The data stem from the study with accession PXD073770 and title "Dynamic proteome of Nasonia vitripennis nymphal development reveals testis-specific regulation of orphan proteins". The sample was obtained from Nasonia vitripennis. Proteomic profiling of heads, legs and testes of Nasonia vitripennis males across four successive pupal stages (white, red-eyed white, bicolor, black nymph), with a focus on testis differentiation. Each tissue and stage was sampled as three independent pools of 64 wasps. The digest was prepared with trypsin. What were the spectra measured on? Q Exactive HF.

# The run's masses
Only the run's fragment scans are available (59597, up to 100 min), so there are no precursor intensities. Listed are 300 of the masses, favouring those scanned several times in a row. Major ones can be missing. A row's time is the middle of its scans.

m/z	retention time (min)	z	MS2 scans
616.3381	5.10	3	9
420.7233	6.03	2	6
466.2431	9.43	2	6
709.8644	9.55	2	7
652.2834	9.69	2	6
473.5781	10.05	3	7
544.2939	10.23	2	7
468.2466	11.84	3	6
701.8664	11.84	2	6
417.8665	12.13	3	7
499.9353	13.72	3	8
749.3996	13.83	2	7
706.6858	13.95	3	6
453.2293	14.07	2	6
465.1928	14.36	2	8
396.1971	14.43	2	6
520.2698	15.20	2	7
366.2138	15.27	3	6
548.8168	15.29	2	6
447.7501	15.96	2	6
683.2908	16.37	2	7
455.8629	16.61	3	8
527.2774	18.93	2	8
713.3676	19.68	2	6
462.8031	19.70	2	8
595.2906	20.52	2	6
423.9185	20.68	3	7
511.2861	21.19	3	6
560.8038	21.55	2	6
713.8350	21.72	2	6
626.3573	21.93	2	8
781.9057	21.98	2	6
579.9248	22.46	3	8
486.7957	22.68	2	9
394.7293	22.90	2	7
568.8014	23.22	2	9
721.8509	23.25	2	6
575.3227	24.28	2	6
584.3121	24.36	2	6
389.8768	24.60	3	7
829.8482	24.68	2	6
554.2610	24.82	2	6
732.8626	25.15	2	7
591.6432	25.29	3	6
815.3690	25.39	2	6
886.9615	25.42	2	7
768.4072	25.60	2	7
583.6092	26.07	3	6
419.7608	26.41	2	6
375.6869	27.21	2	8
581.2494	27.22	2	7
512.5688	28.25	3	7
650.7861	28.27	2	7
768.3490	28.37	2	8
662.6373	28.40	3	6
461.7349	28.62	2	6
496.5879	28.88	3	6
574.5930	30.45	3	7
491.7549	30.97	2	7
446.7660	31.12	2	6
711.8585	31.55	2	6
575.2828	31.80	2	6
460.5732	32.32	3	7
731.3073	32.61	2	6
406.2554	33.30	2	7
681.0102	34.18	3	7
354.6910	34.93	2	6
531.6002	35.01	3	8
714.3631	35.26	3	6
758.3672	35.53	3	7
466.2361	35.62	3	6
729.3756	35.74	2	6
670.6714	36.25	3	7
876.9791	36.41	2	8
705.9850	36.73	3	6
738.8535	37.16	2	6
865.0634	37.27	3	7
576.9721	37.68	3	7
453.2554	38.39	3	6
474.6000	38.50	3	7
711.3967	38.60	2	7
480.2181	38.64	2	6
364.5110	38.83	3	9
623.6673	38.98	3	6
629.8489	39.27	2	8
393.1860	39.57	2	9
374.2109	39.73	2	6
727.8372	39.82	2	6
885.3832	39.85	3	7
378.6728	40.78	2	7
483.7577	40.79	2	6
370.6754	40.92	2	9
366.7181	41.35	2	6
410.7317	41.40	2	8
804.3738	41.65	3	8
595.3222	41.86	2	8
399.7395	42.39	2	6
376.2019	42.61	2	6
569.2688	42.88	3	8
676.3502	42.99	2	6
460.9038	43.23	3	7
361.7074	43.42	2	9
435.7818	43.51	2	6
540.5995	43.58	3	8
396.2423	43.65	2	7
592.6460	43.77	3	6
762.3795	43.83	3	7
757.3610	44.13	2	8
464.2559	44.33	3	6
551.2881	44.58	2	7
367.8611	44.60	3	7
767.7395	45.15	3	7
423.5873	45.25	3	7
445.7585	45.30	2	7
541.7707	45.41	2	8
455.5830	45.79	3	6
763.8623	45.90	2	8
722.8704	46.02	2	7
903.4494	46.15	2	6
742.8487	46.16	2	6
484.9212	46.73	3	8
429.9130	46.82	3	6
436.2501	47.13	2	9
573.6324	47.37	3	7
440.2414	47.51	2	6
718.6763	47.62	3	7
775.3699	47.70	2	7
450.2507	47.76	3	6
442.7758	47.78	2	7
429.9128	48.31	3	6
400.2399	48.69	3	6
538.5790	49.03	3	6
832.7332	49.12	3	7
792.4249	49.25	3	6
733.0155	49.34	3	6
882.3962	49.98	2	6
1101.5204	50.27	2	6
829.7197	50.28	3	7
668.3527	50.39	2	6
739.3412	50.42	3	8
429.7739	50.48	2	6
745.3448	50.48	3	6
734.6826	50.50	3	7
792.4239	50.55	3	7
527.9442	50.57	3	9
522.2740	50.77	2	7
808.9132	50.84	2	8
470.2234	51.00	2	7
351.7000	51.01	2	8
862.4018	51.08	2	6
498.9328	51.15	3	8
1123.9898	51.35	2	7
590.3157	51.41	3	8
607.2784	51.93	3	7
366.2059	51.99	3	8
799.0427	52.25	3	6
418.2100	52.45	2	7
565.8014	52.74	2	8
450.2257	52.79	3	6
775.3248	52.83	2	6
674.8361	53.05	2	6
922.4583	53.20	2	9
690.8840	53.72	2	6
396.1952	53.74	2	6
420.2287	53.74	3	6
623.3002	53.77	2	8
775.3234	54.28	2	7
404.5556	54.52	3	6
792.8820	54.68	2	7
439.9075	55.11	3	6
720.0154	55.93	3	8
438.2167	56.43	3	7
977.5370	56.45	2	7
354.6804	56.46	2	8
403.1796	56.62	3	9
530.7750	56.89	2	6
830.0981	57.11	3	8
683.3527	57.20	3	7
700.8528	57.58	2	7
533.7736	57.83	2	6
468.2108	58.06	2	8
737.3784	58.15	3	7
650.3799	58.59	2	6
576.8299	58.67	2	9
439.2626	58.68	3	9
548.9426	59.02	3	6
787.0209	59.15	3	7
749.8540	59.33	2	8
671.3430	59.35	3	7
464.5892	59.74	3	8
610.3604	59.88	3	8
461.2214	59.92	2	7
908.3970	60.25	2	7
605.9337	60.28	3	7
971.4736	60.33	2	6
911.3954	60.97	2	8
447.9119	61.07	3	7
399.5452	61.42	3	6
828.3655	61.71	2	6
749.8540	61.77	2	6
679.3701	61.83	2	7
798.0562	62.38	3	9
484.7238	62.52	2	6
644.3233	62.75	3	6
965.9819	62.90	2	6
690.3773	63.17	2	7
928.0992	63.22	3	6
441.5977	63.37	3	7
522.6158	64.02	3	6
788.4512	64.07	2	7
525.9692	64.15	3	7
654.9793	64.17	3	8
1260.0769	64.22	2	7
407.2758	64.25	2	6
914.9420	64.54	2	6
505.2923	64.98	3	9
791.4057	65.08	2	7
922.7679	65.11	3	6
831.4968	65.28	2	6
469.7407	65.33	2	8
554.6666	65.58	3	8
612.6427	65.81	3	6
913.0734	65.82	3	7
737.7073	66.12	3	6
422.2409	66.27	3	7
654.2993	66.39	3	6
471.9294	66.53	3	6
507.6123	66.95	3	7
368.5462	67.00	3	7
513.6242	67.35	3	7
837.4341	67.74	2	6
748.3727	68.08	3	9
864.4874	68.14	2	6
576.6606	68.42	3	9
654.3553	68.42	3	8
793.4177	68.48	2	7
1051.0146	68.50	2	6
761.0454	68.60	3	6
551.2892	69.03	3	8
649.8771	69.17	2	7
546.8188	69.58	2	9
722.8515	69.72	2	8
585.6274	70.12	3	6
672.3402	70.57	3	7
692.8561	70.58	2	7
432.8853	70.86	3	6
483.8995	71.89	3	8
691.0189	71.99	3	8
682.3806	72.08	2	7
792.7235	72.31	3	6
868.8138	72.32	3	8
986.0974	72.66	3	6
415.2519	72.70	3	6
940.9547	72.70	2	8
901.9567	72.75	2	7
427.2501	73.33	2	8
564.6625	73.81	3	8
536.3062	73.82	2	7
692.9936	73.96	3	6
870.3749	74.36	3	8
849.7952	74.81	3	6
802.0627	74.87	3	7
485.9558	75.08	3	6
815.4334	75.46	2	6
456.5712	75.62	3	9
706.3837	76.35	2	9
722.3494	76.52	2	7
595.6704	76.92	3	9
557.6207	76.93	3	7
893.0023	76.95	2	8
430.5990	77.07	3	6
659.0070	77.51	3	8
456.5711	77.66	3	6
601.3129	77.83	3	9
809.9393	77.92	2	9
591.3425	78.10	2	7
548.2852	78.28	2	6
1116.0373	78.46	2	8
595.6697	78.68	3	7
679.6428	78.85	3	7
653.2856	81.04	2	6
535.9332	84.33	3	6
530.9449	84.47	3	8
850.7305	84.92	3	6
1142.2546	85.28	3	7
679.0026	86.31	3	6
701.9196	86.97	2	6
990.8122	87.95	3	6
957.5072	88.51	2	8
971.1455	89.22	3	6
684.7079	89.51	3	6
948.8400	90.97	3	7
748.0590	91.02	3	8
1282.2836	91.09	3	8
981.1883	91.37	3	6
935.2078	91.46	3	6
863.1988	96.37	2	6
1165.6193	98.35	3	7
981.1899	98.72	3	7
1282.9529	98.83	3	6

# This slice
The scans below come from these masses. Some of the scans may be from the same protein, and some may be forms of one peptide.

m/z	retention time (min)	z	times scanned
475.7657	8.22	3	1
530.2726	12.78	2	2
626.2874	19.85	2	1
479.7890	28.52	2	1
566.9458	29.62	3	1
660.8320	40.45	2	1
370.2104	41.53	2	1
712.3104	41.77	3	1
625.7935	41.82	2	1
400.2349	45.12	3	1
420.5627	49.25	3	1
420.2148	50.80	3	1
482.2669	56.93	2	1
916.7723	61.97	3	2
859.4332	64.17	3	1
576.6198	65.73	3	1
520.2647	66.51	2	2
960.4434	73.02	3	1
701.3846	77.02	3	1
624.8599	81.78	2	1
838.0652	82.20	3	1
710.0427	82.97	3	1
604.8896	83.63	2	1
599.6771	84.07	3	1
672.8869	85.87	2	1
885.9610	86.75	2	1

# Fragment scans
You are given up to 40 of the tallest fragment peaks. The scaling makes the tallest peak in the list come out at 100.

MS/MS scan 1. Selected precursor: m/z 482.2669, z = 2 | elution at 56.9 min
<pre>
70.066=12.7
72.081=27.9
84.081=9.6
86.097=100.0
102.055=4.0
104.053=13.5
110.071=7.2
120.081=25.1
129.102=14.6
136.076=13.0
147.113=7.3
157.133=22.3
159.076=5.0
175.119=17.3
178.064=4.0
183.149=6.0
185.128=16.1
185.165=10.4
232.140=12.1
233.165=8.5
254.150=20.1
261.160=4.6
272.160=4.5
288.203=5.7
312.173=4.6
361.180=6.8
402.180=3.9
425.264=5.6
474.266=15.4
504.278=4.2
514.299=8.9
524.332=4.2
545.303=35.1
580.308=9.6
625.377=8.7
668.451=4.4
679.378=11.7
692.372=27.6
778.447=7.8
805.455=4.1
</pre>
What each peak is:
y1 +R: 175.12
y2 +G: 232.14
y3 +E: 361.18
y4 +I: 474.27
y5 +A: 545.30
y6 +F: 692.37
y7 +L: 805.46
b2 +GT: 159.08
b3 +L: 272.16
b3-H2O: 254.15
AI-CO internal: 157.13
AI internal: 185.13
LF-CO internal: 233.17
LF internal: 261.16
imm(L/I): 86.10
imm(E): 102.06
imm(F): 120.08
Putative peptide: GTLFAIEGR (0.99)
Likely interfering peptide: C(cam)QLVNMATVLHR, 3+, precursor 481.25. Ions: b3 402.18, y3 425.26, y4 524.33, y5 625.38

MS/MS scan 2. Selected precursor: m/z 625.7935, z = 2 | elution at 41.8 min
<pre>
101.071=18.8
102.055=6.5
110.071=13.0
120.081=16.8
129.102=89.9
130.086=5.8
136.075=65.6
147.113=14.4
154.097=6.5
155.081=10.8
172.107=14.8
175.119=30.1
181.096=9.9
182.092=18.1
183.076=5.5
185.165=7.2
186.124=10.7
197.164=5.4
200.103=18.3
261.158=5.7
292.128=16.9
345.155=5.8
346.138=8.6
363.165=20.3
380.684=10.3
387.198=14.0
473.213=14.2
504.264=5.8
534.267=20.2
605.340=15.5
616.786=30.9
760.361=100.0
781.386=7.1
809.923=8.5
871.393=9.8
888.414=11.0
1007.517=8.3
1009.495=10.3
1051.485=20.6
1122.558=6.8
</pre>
What each peak is:
y1 +R: 175.12
y3 +PD: 387.20
y4 +F: 534.27
y6 +PE: 760.36
y6++: 380.68
y7 +Q: 888.41
y8 +Y: 1051.49
b2 +QA: 200.10
b3 +Y: 363.17
y7-NH3: 871.39
b2-H2O: 182.09
b2-NH3: 183.08
b3-H2O: 345.16
b3-NH3: 346.14
b4-H2O: 473.21
a1: 101.07
a2: 172.11
p-H2O++: 616.79
YQ internal: 292.13
imm(E): 102.06
imm(F): 120.08
imm(Y): 136.08
Putative peptide: QAYQPEFPDR (0.99)

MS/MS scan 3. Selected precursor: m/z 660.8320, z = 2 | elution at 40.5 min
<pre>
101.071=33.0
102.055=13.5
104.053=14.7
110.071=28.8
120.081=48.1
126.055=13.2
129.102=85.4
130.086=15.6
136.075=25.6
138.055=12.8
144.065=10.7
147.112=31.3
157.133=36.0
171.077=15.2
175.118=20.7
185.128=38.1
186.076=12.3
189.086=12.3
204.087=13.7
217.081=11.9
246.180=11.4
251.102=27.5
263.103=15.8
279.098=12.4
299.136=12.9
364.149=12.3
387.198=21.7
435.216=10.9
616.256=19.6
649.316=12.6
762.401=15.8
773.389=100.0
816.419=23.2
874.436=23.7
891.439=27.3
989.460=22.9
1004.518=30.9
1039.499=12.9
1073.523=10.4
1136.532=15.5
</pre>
What each peak is:
y1 +R: 175.12
y7: 773.39
y7++: 387.20
y8 +T: 874.44
y9 +D: 989.46
y10 +F: 1136.53
b2 +LA: 185.13
a2: 157.13
FDT internal: 364.15
imm(Q): 101.07
imm(F): 120.08
Putative peptide: LAFDTPGSQTQR (0.90)

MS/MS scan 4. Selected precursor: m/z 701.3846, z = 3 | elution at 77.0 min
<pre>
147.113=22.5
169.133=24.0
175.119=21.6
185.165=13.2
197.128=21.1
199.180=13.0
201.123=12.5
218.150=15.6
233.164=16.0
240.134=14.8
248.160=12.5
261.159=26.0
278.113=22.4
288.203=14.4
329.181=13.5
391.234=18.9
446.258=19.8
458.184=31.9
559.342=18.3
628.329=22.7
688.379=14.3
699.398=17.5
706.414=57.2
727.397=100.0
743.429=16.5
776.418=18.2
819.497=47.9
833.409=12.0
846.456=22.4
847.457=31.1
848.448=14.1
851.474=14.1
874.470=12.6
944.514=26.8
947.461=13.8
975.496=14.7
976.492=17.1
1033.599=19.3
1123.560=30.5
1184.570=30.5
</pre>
What each peak is:
y1 +K: 147.11
y2 +A: 218.15
y4 +VE: 446.26
y5 +I: 559.34
y6 +F: 706.41
y7 +I: 819.50
y9 +DV: 1033.60
y13++: 688.38
b6: 628.33
b7 +V: 727.40
b12: 1184.57
y2-NH3: 201.12
y3-H2O: 329.18
a7: 699.40
VP-CO internal: 169.13
VP internal: 197.13
IF-CO internal: 233.16
IF internal: 261.16
PSSAD internal: 458.18
Putative peptide: KLEGEAVPSSADVIFIVEAK (0.99)

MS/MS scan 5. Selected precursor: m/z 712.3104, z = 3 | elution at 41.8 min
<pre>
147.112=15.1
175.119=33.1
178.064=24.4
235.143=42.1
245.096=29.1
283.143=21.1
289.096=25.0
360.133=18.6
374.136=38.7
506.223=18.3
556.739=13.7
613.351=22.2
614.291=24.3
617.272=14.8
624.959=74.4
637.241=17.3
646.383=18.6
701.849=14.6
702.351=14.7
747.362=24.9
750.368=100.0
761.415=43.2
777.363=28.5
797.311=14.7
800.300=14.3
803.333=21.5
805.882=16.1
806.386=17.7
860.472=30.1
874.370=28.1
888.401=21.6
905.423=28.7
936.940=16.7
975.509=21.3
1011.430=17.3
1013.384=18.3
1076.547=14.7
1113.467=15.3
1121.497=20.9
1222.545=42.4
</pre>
What each peak is:
y1 +R: 175.12
y6: 777.36
y7 +Q: 905.42
y9 +SE: 1121.50
y10 +T: 1222.55
y14++: 888.40
b2 +C(cam)Q: 289.10
b3 +A: 360.13
b5 +YN: 637.24
b6 +Y: 800.30
Putative peptide: C(cam)QAYNYITSEQYTSNHR (0.99)

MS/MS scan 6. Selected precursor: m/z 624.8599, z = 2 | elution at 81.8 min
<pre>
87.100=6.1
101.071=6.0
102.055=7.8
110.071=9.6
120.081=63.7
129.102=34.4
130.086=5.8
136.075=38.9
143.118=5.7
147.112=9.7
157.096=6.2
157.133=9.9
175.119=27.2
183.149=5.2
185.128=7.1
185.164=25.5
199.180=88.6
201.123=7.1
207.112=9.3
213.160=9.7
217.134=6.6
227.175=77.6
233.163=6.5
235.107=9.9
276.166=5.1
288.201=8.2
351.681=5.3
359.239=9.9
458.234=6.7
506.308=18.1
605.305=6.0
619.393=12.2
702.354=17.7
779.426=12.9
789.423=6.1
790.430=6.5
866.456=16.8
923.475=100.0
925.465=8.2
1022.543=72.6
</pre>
What each peak is:
y1 +R: 175.12
y2 +L: 288.20
y3 +A: 359.24
y4 +F: 506.31
y5 +L: 619.39
y6 +C(cam): 779.43
y7 +S: 866.46
y8 +G: 923.48
y9 +V: 1022.54
b2 +LL: 227.18
a2: 199.18
VG-CO internal: 129.10
VG internal: 157.10
AL-CO internal: 157.13
AL internal: 185.13
LV-CO internal: 185.16
LV internal: 213.16
imm(F): 120.08
Putative peptide: LLVGSC(cam)LFALR (0.99)

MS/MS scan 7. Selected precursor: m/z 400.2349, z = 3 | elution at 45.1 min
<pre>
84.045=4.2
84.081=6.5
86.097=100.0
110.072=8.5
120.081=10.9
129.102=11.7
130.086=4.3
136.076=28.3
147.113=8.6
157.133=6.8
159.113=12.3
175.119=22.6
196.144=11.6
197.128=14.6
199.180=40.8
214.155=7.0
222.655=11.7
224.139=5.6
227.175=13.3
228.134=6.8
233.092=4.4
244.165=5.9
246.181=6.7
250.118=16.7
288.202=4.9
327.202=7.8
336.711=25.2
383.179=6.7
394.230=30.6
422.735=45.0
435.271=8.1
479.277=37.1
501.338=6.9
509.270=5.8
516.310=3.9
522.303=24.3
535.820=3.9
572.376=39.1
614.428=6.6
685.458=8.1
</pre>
What each peak is:
y1 +R: 175.12
y3++ +LR: 222.66
y5++ +VE: 336.71
y7++ +GD: 422.74
y8++ +L: 479.28
y9++ +L: 535.82
b2-H2O: 224.14
b5-H2O: 509.27
a2: 214.16
LL-CO internal: 199.18
LL internal: 227.18
imm(E-H2O): 84.05
imm(L/I): 86.10
Putative peptide: QLLGDVELRR (0.99)

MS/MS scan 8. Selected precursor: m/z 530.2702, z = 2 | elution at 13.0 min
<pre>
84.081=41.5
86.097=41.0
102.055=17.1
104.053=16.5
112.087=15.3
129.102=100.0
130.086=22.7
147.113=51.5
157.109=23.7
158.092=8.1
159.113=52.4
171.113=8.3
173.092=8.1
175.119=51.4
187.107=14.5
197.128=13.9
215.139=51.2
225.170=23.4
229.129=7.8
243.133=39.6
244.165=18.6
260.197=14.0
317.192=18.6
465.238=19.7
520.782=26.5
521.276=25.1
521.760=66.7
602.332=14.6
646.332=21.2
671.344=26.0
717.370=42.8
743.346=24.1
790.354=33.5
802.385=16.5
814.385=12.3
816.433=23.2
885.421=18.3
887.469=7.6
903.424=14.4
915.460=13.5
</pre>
What each peak is:
y1 +R: 175.12
y3 +AA: 317.19
y7: 790.35
y8 +L: 903.42
b6: 743.35
b7 +A: 814.39
b8 +A: 885.42
y1-H2O: 157.11
y1-NH3: 158.09
y2-NH3: 229.13
p-NH3++: 521.76
imm(L/I): 86.10
imm(E): 102.06
imm(R-NH3): 112.09
Putative peptide: RLPSC(cam)EAAR (0.99)

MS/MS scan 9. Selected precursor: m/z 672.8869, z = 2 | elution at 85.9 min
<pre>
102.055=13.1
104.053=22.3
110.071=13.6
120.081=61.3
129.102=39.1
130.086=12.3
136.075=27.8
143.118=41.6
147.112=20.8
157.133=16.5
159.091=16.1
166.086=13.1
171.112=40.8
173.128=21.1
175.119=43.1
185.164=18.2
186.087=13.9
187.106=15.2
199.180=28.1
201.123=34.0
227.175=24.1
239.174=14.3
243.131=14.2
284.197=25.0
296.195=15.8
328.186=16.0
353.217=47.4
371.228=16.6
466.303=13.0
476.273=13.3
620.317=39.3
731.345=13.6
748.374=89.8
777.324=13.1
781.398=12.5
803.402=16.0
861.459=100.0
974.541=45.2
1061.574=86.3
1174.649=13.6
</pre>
What each peak is:
y1 +R: 175.12
y5: 620.32
y6 +Q: 748.37
y7 +L: 861.46
y8 +L: 974.54
y9 +S: 1061.57
y10 +L: 1174.65
b2 +GL: 171.11
b3 +L: 284.20
b4 +S: 371.23
y6-NH3: 731.35
b4-H2O: 353.22
b5-H2O: 466.30
a2: 143.12
LS-CO internal: 173.13
LL-CO internal: 199.18
LS internal: 201.12
LL internal: 227.18
imm(M): 104.05
Putative peptide: GLLSLLQNSMLR (0.99)

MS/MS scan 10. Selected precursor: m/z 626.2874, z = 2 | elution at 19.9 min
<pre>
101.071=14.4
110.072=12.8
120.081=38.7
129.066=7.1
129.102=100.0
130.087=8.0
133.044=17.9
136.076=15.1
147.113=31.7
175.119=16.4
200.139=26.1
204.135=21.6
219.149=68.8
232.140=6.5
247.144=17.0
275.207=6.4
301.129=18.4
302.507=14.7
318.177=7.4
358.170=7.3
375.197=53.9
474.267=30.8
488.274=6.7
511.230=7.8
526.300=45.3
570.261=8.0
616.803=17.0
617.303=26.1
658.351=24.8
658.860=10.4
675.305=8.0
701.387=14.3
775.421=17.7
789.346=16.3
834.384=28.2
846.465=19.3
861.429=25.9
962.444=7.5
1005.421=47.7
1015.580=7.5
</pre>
What each peak is:
y1 +K: 147.11
y2 +G: 204.14
y3 +N: 318.18
y4 +G: 375.20
y5 +V: 474.27
y7 +NI: 701.39
y8 +C(cam): 861.43
y9++ +C(cam): 511.23
b2 +AG: 129.07
y1-H2O: 129.10
y1-NH3: 130.09
y4-NH3: 358.17
a2: 101.07
imm(C(cam)): 133.04
Putative peptide: AGTC(cam)C(cam)NIVGNGK at M+1 (0.90); or FVSENAENEGR (0.05)

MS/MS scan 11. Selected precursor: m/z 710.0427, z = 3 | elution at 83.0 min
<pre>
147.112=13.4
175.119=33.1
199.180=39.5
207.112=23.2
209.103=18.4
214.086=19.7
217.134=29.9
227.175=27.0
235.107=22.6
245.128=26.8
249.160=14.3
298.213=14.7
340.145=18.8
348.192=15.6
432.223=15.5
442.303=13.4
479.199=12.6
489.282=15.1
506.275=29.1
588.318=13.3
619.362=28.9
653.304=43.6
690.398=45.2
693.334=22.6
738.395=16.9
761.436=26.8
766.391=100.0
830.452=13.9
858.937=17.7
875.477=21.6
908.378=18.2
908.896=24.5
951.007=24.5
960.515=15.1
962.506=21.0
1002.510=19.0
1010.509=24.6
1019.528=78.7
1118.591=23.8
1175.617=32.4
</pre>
What each peak is:
y1 +R: 175.12
y4 +SLM: 506.28
y5 +L: 619.36
y6 +A: 690.40
y7 +A: 761.44
y8 +N: 875.48
y9 +S: 962.51
y10 +G: 1019.53
y11 +V: 1118.59
y14++ +LPF: 738.40
y18++: 960.52
b2 +AH: 209.10
b3 +M: 340.15
b6 +LEA: 653.30
b7 +L: 766.39
b8++ +P: 432.22
b9 +F: 1010.51
y4-NH3++: 245.13
y10-NH3: 1002.51
Putative peptide: AHMLEALPFVGSNAALSLMR (0.99)

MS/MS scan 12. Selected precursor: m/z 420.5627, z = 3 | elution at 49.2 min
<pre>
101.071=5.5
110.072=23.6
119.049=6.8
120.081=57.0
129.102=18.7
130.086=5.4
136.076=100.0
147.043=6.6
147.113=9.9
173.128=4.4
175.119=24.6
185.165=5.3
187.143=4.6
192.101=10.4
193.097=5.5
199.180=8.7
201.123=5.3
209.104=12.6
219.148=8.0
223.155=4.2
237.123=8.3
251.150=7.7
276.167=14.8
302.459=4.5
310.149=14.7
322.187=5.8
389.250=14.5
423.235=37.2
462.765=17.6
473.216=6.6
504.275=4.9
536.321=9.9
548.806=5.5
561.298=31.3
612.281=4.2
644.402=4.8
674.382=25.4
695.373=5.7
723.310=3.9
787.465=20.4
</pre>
What each peak is:
y1 +R: 175.12
y2 +T: 276.17
y3 +L: 389.25
y4 +D: 504.28
y5 +G: 561.30
y6 +L: 674.38
y7 +L: 787.47
y8++ +H: 462.77
y10++ +TA: 548.81
b4: 473.22
a2: 237.12
AH internal: 209.10
HL-CO internal: 223.16
HL internal: 251.15
TAH internal: 310.15
AHL internal: 322.19
TAHL internal: 423.24
imm(H): 110.07
imm(Y): 136.08
Putative peptide: YTAHLLGDLTR (0.99)

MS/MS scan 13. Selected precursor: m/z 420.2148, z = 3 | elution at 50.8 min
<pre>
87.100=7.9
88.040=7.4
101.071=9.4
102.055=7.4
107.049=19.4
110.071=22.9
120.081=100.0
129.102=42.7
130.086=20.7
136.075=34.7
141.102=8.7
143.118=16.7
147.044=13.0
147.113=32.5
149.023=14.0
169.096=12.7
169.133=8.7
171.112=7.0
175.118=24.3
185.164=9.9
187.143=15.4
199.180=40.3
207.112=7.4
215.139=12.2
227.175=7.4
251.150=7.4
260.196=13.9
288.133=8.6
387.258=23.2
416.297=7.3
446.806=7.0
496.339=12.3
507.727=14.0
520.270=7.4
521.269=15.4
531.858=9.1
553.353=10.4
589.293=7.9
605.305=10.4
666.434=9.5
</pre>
What each peak is:
y1 +K: 147.11
y2 +L: 260.20
b2 +LI: 227.18
y1-H2O: 129.10
y1-NH3: 130.09
y8-H2O++: 507.73
a2: 199.18
imm(D): 88.04
imm(E): 102.06
imm(H): 110.07
imm(F): 120.08
Putative peptide: LIEDDFEHLK (0.90)

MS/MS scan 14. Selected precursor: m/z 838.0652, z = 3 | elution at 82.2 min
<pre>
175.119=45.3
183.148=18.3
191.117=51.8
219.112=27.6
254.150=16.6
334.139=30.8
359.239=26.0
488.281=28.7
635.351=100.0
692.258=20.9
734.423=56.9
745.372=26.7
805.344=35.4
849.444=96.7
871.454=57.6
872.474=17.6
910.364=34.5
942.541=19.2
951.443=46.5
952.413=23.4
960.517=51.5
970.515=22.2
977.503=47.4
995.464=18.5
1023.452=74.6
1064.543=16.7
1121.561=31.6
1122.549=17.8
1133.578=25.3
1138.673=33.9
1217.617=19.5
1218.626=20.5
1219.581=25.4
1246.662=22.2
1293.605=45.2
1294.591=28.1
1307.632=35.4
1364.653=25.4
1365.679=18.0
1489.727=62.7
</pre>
What each peak is:
y1 +R: 175.12
y3 +AI: 359.24
y4 +E: 488.28
y5 +F: 635.35
y6 +V: 734.42
y7 +D: 849.44
y8 +Q: 977.50
y9 +S: 1064.54
y10 +G: 1121.56
y12 +GD: 1293.61
y14 +PV: 1489.73
y14++: 745.37
b2 +FA: 219.11
b3 +D: 334.14
b7: 910.36
b8 +I: 1023.45
b10 +PV: 1219.58
a2: 191.12
a8: 995.46
PVG internal: 254.15
Putative peptide: FADYFEHIPVGDGSQDVFEAIR (0.99)

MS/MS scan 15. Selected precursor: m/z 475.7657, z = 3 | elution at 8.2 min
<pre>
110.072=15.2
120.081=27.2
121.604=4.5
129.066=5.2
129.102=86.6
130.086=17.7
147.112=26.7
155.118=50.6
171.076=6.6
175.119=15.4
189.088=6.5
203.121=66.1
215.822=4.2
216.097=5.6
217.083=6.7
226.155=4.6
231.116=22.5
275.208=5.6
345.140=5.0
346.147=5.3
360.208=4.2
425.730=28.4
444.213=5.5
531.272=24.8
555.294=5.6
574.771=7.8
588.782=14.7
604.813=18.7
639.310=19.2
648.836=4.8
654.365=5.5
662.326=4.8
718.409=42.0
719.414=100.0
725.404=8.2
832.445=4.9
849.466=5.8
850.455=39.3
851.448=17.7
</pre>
What each peak is: no ion series assigned
Putative peptide: no reliable match

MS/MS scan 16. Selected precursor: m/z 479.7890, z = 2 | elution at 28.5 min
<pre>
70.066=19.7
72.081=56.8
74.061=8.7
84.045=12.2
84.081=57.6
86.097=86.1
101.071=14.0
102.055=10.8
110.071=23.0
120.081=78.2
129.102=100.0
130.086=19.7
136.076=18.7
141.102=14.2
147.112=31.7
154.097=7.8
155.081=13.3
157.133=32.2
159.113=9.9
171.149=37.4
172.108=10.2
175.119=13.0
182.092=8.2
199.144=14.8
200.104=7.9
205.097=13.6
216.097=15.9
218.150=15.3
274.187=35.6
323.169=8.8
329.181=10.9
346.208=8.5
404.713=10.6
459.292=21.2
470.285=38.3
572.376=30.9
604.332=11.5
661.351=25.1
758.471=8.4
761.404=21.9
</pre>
What each peak is:
y1 +K: 147.11
y2 +A: 218.15
y3 +Q: 346.21
y4 +I: 459.29
y5 +I: 572.38
y7 +SV: 758.47
b2 +QA: 200.10
y1-H2O: 129.10
y1-NH3: 130.09
y3-NH3: 329.18
b2-H2O: 182.09
a1: 101.07
a2: 172.11
p-H2O++: 470.29
imm(V): 72.08
imm(Q-NH3): 84.05
imm(K-NH3): 84.08
imm(L/I): 86.10
Putative peptide: QASVIIQAK at M+1 (0.85); or TNLKLDVR (0.10)

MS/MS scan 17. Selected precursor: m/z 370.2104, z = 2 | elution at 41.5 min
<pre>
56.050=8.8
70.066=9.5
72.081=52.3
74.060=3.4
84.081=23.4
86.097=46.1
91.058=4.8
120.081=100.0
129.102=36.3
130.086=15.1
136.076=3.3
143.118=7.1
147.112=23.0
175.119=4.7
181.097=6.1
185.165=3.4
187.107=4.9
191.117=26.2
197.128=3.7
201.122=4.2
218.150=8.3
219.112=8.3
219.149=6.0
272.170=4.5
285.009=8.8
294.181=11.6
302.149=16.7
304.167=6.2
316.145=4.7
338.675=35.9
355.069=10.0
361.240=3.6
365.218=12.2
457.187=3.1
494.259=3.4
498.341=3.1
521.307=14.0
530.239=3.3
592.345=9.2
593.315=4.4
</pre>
What each peak is:
y1 +K: 147.11
y2 +A: 218.15
y3 +F: 365.22
y5 +GV: 521.31
y6 +A: 592.35
b2 +FA: 219.11
y1-H2O: 129.10
y1-NH3: 130.09
y2-NH3: 201.12
a2: 191.12
GVF internal: 304.17
imm(V): 72.08
imm(K-NH3): 84.08
imm(F): 120.08
Putative peptide: FAGVFAK (0.98)

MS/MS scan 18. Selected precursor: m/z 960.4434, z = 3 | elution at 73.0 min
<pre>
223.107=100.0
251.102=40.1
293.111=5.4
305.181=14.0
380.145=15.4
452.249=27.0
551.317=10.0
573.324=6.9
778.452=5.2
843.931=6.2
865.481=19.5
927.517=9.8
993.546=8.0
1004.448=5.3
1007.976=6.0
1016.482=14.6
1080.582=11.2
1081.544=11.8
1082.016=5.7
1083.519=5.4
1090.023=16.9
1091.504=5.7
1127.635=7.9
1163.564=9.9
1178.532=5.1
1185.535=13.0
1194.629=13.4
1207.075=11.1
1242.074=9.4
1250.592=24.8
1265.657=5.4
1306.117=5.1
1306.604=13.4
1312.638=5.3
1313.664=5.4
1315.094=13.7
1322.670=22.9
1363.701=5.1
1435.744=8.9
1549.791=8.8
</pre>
What each peak is:
y3 +SAK: 305.18
y4 +F: 452.25
y5 +V: 551.32
y7 +NL: 778.45
y8 +S: 865.48
y9 +Q: 993.55
y10 +S: 1080.58
y11 +N: 1194.63
y12 +A: 1265.66
y13 +G: 1322.67
y14 +L: 1435.74
y15 +N: 1549.79
y16++ +H: 843.93
y19++ +SEE: 1016.48
y20++ +F: 1090.02
y21++ +F: 1163.56
y22++ +S: 1207.08
y23++ +S: 1250.59
y24++ +E: 1315.09
b2 +SY: 251.10
b3 +E: 380.15
y19-NH3++: 1007.98
y23-NH3++: 1242.07
y24-H2O++: 1306.12
y24-NH3++: 1306.60
a2: 223.11
YE internal: 293.11
Putative peptide: SYESSFFSEEHNLGANSQSNLVFSAK (0.99)

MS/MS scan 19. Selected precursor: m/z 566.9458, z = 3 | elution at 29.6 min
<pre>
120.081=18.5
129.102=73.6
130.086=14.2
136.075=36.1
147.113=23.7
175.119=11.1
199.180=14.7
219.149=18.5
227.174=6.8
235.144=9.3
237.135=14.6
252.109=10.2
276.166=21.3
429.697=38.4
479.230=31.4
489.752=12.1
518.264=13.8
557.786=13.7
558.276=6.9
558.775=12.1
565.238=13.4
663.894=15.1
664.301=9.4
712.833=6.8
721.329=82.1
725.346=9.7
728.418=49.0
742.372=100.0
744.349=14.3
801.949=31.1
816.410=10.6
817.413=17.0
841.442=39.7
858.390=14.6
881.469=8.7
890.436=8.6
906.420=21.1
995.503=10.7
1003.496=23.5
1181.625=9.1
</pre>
What each peak is:
y1 +R: 175.12
y2 +T: 276.17
y4 +C(cam)E: 565.24
y5 +V: 664.30
y6 +G: 721.33
y7 +H: 858.39
y7++: 429.70
y8++ +V: 479.23
b6: 742.37
b7 +V: 841.44
b8++ +H: 489.75
b9++ +G: 518.26
b2-NH3++: 120.08
b6-NH3: 725.35
VH internal: 237.14
Putative peptide: RVEELDVHGVC(cam)ETR (0.99)

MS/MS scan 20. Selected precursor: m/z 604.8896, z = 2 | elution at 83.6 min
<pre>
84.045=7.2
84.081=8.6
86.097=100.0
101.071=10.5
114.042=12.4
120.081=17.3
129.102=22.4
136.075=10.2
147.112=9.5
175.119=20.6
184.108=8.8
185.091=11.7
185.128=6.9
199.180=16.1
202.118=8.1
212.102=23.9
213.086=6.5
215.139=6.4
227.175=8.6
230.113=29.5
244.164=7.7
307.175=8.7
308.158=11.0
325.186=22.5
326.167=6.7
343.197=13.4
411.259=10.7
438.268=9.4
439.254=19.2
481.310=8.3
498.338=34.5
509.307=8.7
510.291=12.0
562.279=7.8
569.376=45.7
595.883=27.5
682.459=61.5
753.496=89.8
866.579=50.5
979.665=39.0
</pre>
What each peak is:
y1 +R: 175.12
y4 +PLL: 498.34
y5 +A: 569.38
y6 +L: 682.46
y7 +A: 753.50
y8 +L: 866.58
y9 +L: 979.67
b2 +QT: 230.11
b3 +L: 343.20
y4-NH3: 481.31
b2-H2O: 212.10
b2-NH3: 213.09
b3-H2O: 325.19
b3-NH3: 326.17
b4-H2O: 438.27
b4-NH3: 439.25
b5-H2O: 509.31
b5-NH3: 510.29
a1: 101.07
a2: 202.12
p-H2O++: 595.88
LA internal: 185.13
LL-CO internal: 199.18
TL internal: 215.14
LL internal: 227.18
imm(Q-NH3): 84.05
imm(L/I): 86.10
Putative peptide: QTLLALAPLLR (0.99)

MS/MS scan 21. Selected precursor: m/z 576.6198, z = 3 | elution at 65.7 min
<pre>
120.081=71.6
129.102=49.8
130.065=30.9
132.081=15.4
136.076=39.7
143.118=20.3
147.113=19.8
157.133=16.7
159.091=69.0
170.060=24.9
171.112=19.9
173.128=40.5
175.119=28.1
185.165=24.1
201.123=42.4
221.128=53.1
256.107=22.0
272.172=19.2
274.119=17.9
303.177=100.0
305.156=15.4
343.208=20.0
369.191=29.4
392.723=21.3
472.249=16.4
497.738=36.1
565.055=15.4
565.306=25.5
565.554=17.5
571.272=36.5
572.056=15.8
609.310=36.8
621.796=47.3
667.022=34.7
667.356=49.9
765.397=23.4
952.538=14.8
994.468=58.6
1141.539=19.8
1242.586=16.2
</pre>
What each peak is:
y1 +R: 175.12
y2 +P: 272.17
y3 +A: 343.21
y4 +E: 472.25
y5 +H: 609.31
y5++: 305.16
y7 +GV: 765.40
y10 +GGD: 994.47
y10++: 497.74
y11 +F: 1141.54
y11++: 571.27
y12 +T: 1242.59
y12++: 621.80
b2 +WS: 274.12
b2-H2O: 256.11
b3-H2O: 369.19
SL-CO internal: 173.13
SL internal: 201.12
imm(F): 120.08
imm(W): 159.09
Putative peptide: WSLVTFGGDGVHEAPR (0.99)

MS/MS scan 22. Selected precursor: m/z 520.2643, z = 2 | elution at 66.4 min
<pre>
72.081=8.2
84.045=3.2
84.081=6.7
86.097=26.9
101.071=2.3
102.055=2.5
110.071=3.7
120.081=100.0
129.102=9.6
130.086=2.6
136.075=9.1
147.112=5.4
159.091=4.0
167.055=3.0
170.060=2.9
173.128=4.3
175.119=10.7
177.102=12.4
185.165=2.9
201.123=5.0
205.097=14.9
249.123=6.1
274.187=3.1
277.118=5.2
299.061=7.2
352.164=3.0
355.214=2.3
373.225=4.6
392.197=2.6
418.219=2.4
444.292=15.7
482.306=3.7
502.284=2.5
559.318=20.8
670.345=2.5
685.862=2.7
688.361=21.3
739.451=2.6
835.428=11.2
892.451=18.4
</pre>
What each peak is:
y1 +R: 175.12
y2 +V: 274.19
y4 +GL: 444.29
y5 +D: 559.32
y6 +E: 688.36
y7 +F: 835.43
y7++: 418.22
y8 +G: 892.45
b2 +FG: 205.10
b3 +F: 352.16
y6-H2O: 670.35
a2: 177.10
FE-CO internal: 249.12
FE internal: 277.12
imm(V): 72.08
imm(E-H2O): 84.05
imm(L/I): 86.10
imm(E): 102.06
imm(F): 120.08
Putative peptide: FGFEDGLVR (0.99)

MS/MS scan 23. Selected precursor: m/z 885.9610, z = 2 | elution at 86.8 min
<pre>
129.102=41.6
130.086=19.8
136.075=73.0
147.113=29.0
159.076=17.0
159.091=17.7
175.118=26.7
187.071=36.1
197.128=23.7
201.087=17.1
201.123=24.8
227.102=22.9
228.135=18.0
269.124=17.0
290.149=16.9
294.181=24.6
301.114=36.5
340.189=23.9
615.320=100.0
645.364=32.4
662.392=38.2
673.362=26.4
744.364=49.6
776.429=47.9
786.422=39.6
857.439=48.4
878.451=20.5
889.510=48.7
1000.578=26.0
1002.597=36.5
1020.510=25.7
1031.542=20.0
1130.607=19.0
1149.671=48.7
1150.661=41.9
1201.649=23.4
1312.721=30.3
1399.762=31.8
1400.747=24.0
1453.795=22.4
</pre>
What each peak is:
y1 +K: 147.11
y2 +F: 294.18
y6: 662.39
y7 +N: 776.43
y8 +L: 889.51
y9 +L: 1002.60
y10 +F: 1149.67
y11 +Y: 1312.72
y12 +S: 1399.76
b2 +DA: 187.07
b3 +N: 301.11
y1-H2O: 129.10
y1-NH3: 130.09
y6-NH3: 645.36
a2: 159.08
LN internal: 228.14
NGP internal: 269.12
imm(Y): 136.08
Putative peptide: DANASYFLLNGPTLFK (0.99)

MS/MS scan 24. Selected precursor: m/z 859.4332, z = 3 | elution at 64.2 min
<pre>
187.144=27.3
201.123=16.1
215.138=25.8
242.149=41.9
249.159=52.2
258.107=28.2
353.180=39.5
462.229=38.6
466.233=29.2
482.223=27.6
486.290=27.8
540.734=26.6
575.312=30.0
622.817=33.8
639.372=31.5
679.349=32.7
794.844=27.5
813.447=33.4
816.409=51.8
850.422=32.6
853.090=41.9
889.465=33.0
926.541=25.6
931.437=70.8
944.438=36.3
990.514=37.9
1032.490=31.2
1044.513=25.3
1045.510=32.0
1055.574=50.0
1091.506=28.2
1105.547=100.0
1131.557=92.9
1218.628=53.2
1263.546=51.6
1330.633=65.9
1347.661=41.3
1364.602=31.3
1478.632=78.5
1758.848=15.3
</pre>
What each peak is:
y3 +YQR: 466.23
y5 +NV: 679.35
y6 +H: 816.41
y7 +D: 931.44
y8 +I: 1044.51
y9 +S: 1131.56
y10++ +I: 622.82
b9: 813.45
b10 +L: 926.54
b11 +E: 1055.57
b13 +C(cam)D: 1330.63
b17: 1758.85
p-NH3+++: 853.09
GAL internal: 242.15
y8 isotope: 1045.51
Putative peptide: RGGALLASSLEC(cam)DISIDHNVYQR at M+2 (0.90)

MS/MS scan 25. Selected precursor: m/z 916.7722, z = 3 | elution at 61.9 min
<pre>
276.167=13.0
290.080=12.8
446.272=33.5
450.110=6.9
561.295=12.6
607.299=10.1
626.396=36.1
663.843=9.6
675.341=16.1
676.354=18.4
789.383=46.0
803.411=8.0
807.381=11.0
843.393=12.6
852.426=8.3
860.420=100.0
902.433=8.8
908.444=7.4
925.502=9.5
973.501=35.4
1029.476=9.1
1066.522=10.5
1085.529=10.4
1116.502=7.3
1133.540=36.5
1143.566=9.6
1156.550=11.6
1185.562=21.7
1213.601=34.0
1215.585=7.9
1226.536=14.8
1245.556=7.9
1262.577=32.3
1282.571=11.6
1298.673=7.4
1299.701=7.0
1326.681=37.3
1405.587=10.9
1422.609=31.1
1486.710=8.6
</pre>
What each peak is:
y2 +TR: 276.17
y4 +GL: 446.27
y5 +D: 561.30
y6 +N: 675.34
y7 +N: 789.38
y8 +A: 860.42
y9 +I: 973.50
y10 +C(cam): 1133.54
y11 +E: 1262.58
y12 +C(cam): 1422.61
y22++: 1282.57
b6: 626.40
b9 +PSD: 925.50
b10 +C(cam): 1085.53
b11 +Q: 1213.60
b11++: 607.30
b12 +L: 1326.68
b12++: 663.84
b13 +C(cam): 1486.71
y8-NH3: 843.39
y10-NH3: 1116.50
y11-NH3: 1245.56
y12-NH3: 1405.59
C(cam)E internal: 290.08
C(cam)EC(cam) internal: 450.11
Putative peptide: LALTARPSDC(cam)QLC(cam)EC(cam)IANNDGLTR (0.90)

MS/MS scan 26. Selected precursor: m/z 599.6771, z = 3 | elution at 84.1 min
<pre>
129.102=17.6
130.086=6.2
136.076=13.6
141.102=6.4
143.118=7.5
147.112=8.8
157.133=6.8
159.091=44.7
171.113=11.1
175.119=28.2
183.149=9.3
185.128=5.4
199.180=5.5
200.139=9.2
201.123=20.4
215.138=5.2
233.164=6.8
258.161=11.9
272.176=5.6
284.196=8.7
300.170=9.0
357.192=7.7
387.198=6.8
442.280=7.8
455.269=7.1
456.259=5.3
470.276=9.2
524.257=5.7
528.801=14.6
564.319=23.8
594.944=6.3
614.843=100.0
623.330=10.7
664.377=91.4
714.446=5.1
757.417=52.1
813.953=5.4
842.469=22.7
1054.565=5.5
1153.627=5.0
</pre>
What each peak is:
y1 +R: 175.12
y3 +PD: 387.20
y8++: 455.27
y9++ +F: 528.80
y10++ +A: 564.32
y11++ +T: 614.84
y12++ +V: 664.38
y13++ +W: 757.42
y14++ +L: 813.95
y15++ +G: 842.47
b2 +LG: 171.11
b3 +L: 284.20
b4 +W: 470.28
y5-NH3: 623.33
a2: 143.12
a4: 442.28
VT internal: 201.12
LW-CO internal: 272.18
LW internal: 300.17
GLW internal: 357.19
GLWV internal: 456.26
imm(W): 159.09
Putative peptide: LGLWVTAFGLVPRPDR (0.99)

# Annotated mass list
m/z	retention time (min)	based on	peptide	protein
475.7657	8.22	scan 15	unknown	-
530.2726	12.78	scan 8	RLPSC(cam)EAAR	Apolipophorins (A0A7M7T6M4)
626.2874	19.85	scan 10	AGTC(cam)C(cam)NIVGNGK at M+1	Thioredoxin domain-containing protein (A0A7M7LMU8)
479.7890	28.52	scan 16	QASVIIQAK at M+1	Coiled-coil domain-containing protein 6 (A0A7M7Q5J5)
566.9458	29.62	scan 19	RVEELDVHGVC(cam)ETR	Apolipophorins (A0A7M7T6M4)
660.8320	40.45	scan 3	LAFDTPGSQTQR	Apolipophorins (A0A7M7T6M4)
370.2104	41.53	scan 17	FAGVFAK	Apolipophorins (A0A7M7T6M4)
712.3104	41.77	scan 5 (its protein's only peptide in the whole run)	C(cam)QAYNYITSEQYTSNHR	Interference hedgehog (A0A7M7IQY2) (rests on one peptide)
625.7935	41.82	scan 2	QAYQPEFPDR	Apolipophorins (A0A7M7T6M4)
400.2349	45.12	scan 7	QLLGDVELRR	Apolipophorins (A0A7M7T6M4)
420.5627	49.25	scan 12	YTAHLLGDLTR	Apolipophorins (A0A7M7T6M4)
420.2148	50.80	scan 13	LIEDDFEHLK	Apolipophorins (A0A7M7T6M4)
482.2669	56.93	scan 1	GTLFAIEGR	Apolipophorins (A0A7M7T6M4)
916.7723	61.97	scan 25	LALTARPSDC(cam)QLC(cam)EC(cam)IANNDGLTR	Apolipophorins (A0A7M7T6M4)
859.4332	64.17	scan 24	RGGALLASSLEC(cam)DISIDHNVYQR at M+2	Apolipophorins (A0A7M7T6M4)
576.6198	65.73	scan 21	WSLVTFGGDGVHEAPR	Apolipophorins (A0A7M7T6M4)
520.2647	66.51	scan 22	FGFEDGLVR	Apolipophorins (A0A7M7T6M4)
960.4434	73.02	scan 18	SYESSFFSEEHNLGANSQSNLVFSAK	Apolipophorins (A0A7M7T6M4)
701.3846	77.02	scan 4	KLEGEAVPSSADVIFIVEAK	Apolipophorins (A0A7M7T6M4)
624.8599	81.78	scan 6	LLVGSC(cam)LFALR	Apolipophorins (A0A7M7T6M4)
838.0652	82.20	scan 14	FADYFEHIPVGDGSQDVFEAIR	Apolipophorins (A0A7M7T6M4)
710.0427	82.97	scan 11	AHMLEALPFVGSNAALSLMR	Apolipophorins (A0A7M7T6M4)
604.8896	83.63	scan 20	QTLLALAPLLR	Apolipophorins (A0A7M7T6M4)
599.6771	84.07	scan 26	LGLWVTAFGLVPRPDR	Apolipophorins (A0A7M7T6M4)
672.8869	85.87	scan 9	GLLSLLQNSMLR	Apolipophorins (A0A7M7T6M4)
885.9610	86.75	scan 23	DANASYFLLNGPTLFK	Apolipophorins (A0A7M7T6M4)

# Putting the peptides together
- Scans 1, 2, 3, 4, 6, 7, 8, 9, 11, 12, 13, 14, 17, 18, 19, 20, 21, 22, 23, 24, 25 and 26: 22 peptides of Apolipophorins (A0A7M7T6M4). These scans cover residues 109-118, 134-142, 162-173, 179-192, 238-260, 400-419, 432-458, 571-579, 673-698, 1032-1047, 1077-1088, 1380-1388, 1601-1611, 1813-1823, 3330-3339, 3997-4016, 4049-4064, 4080-4101, 4189-4198, 4243-4249 and 4251-4274 of its 4318 residues.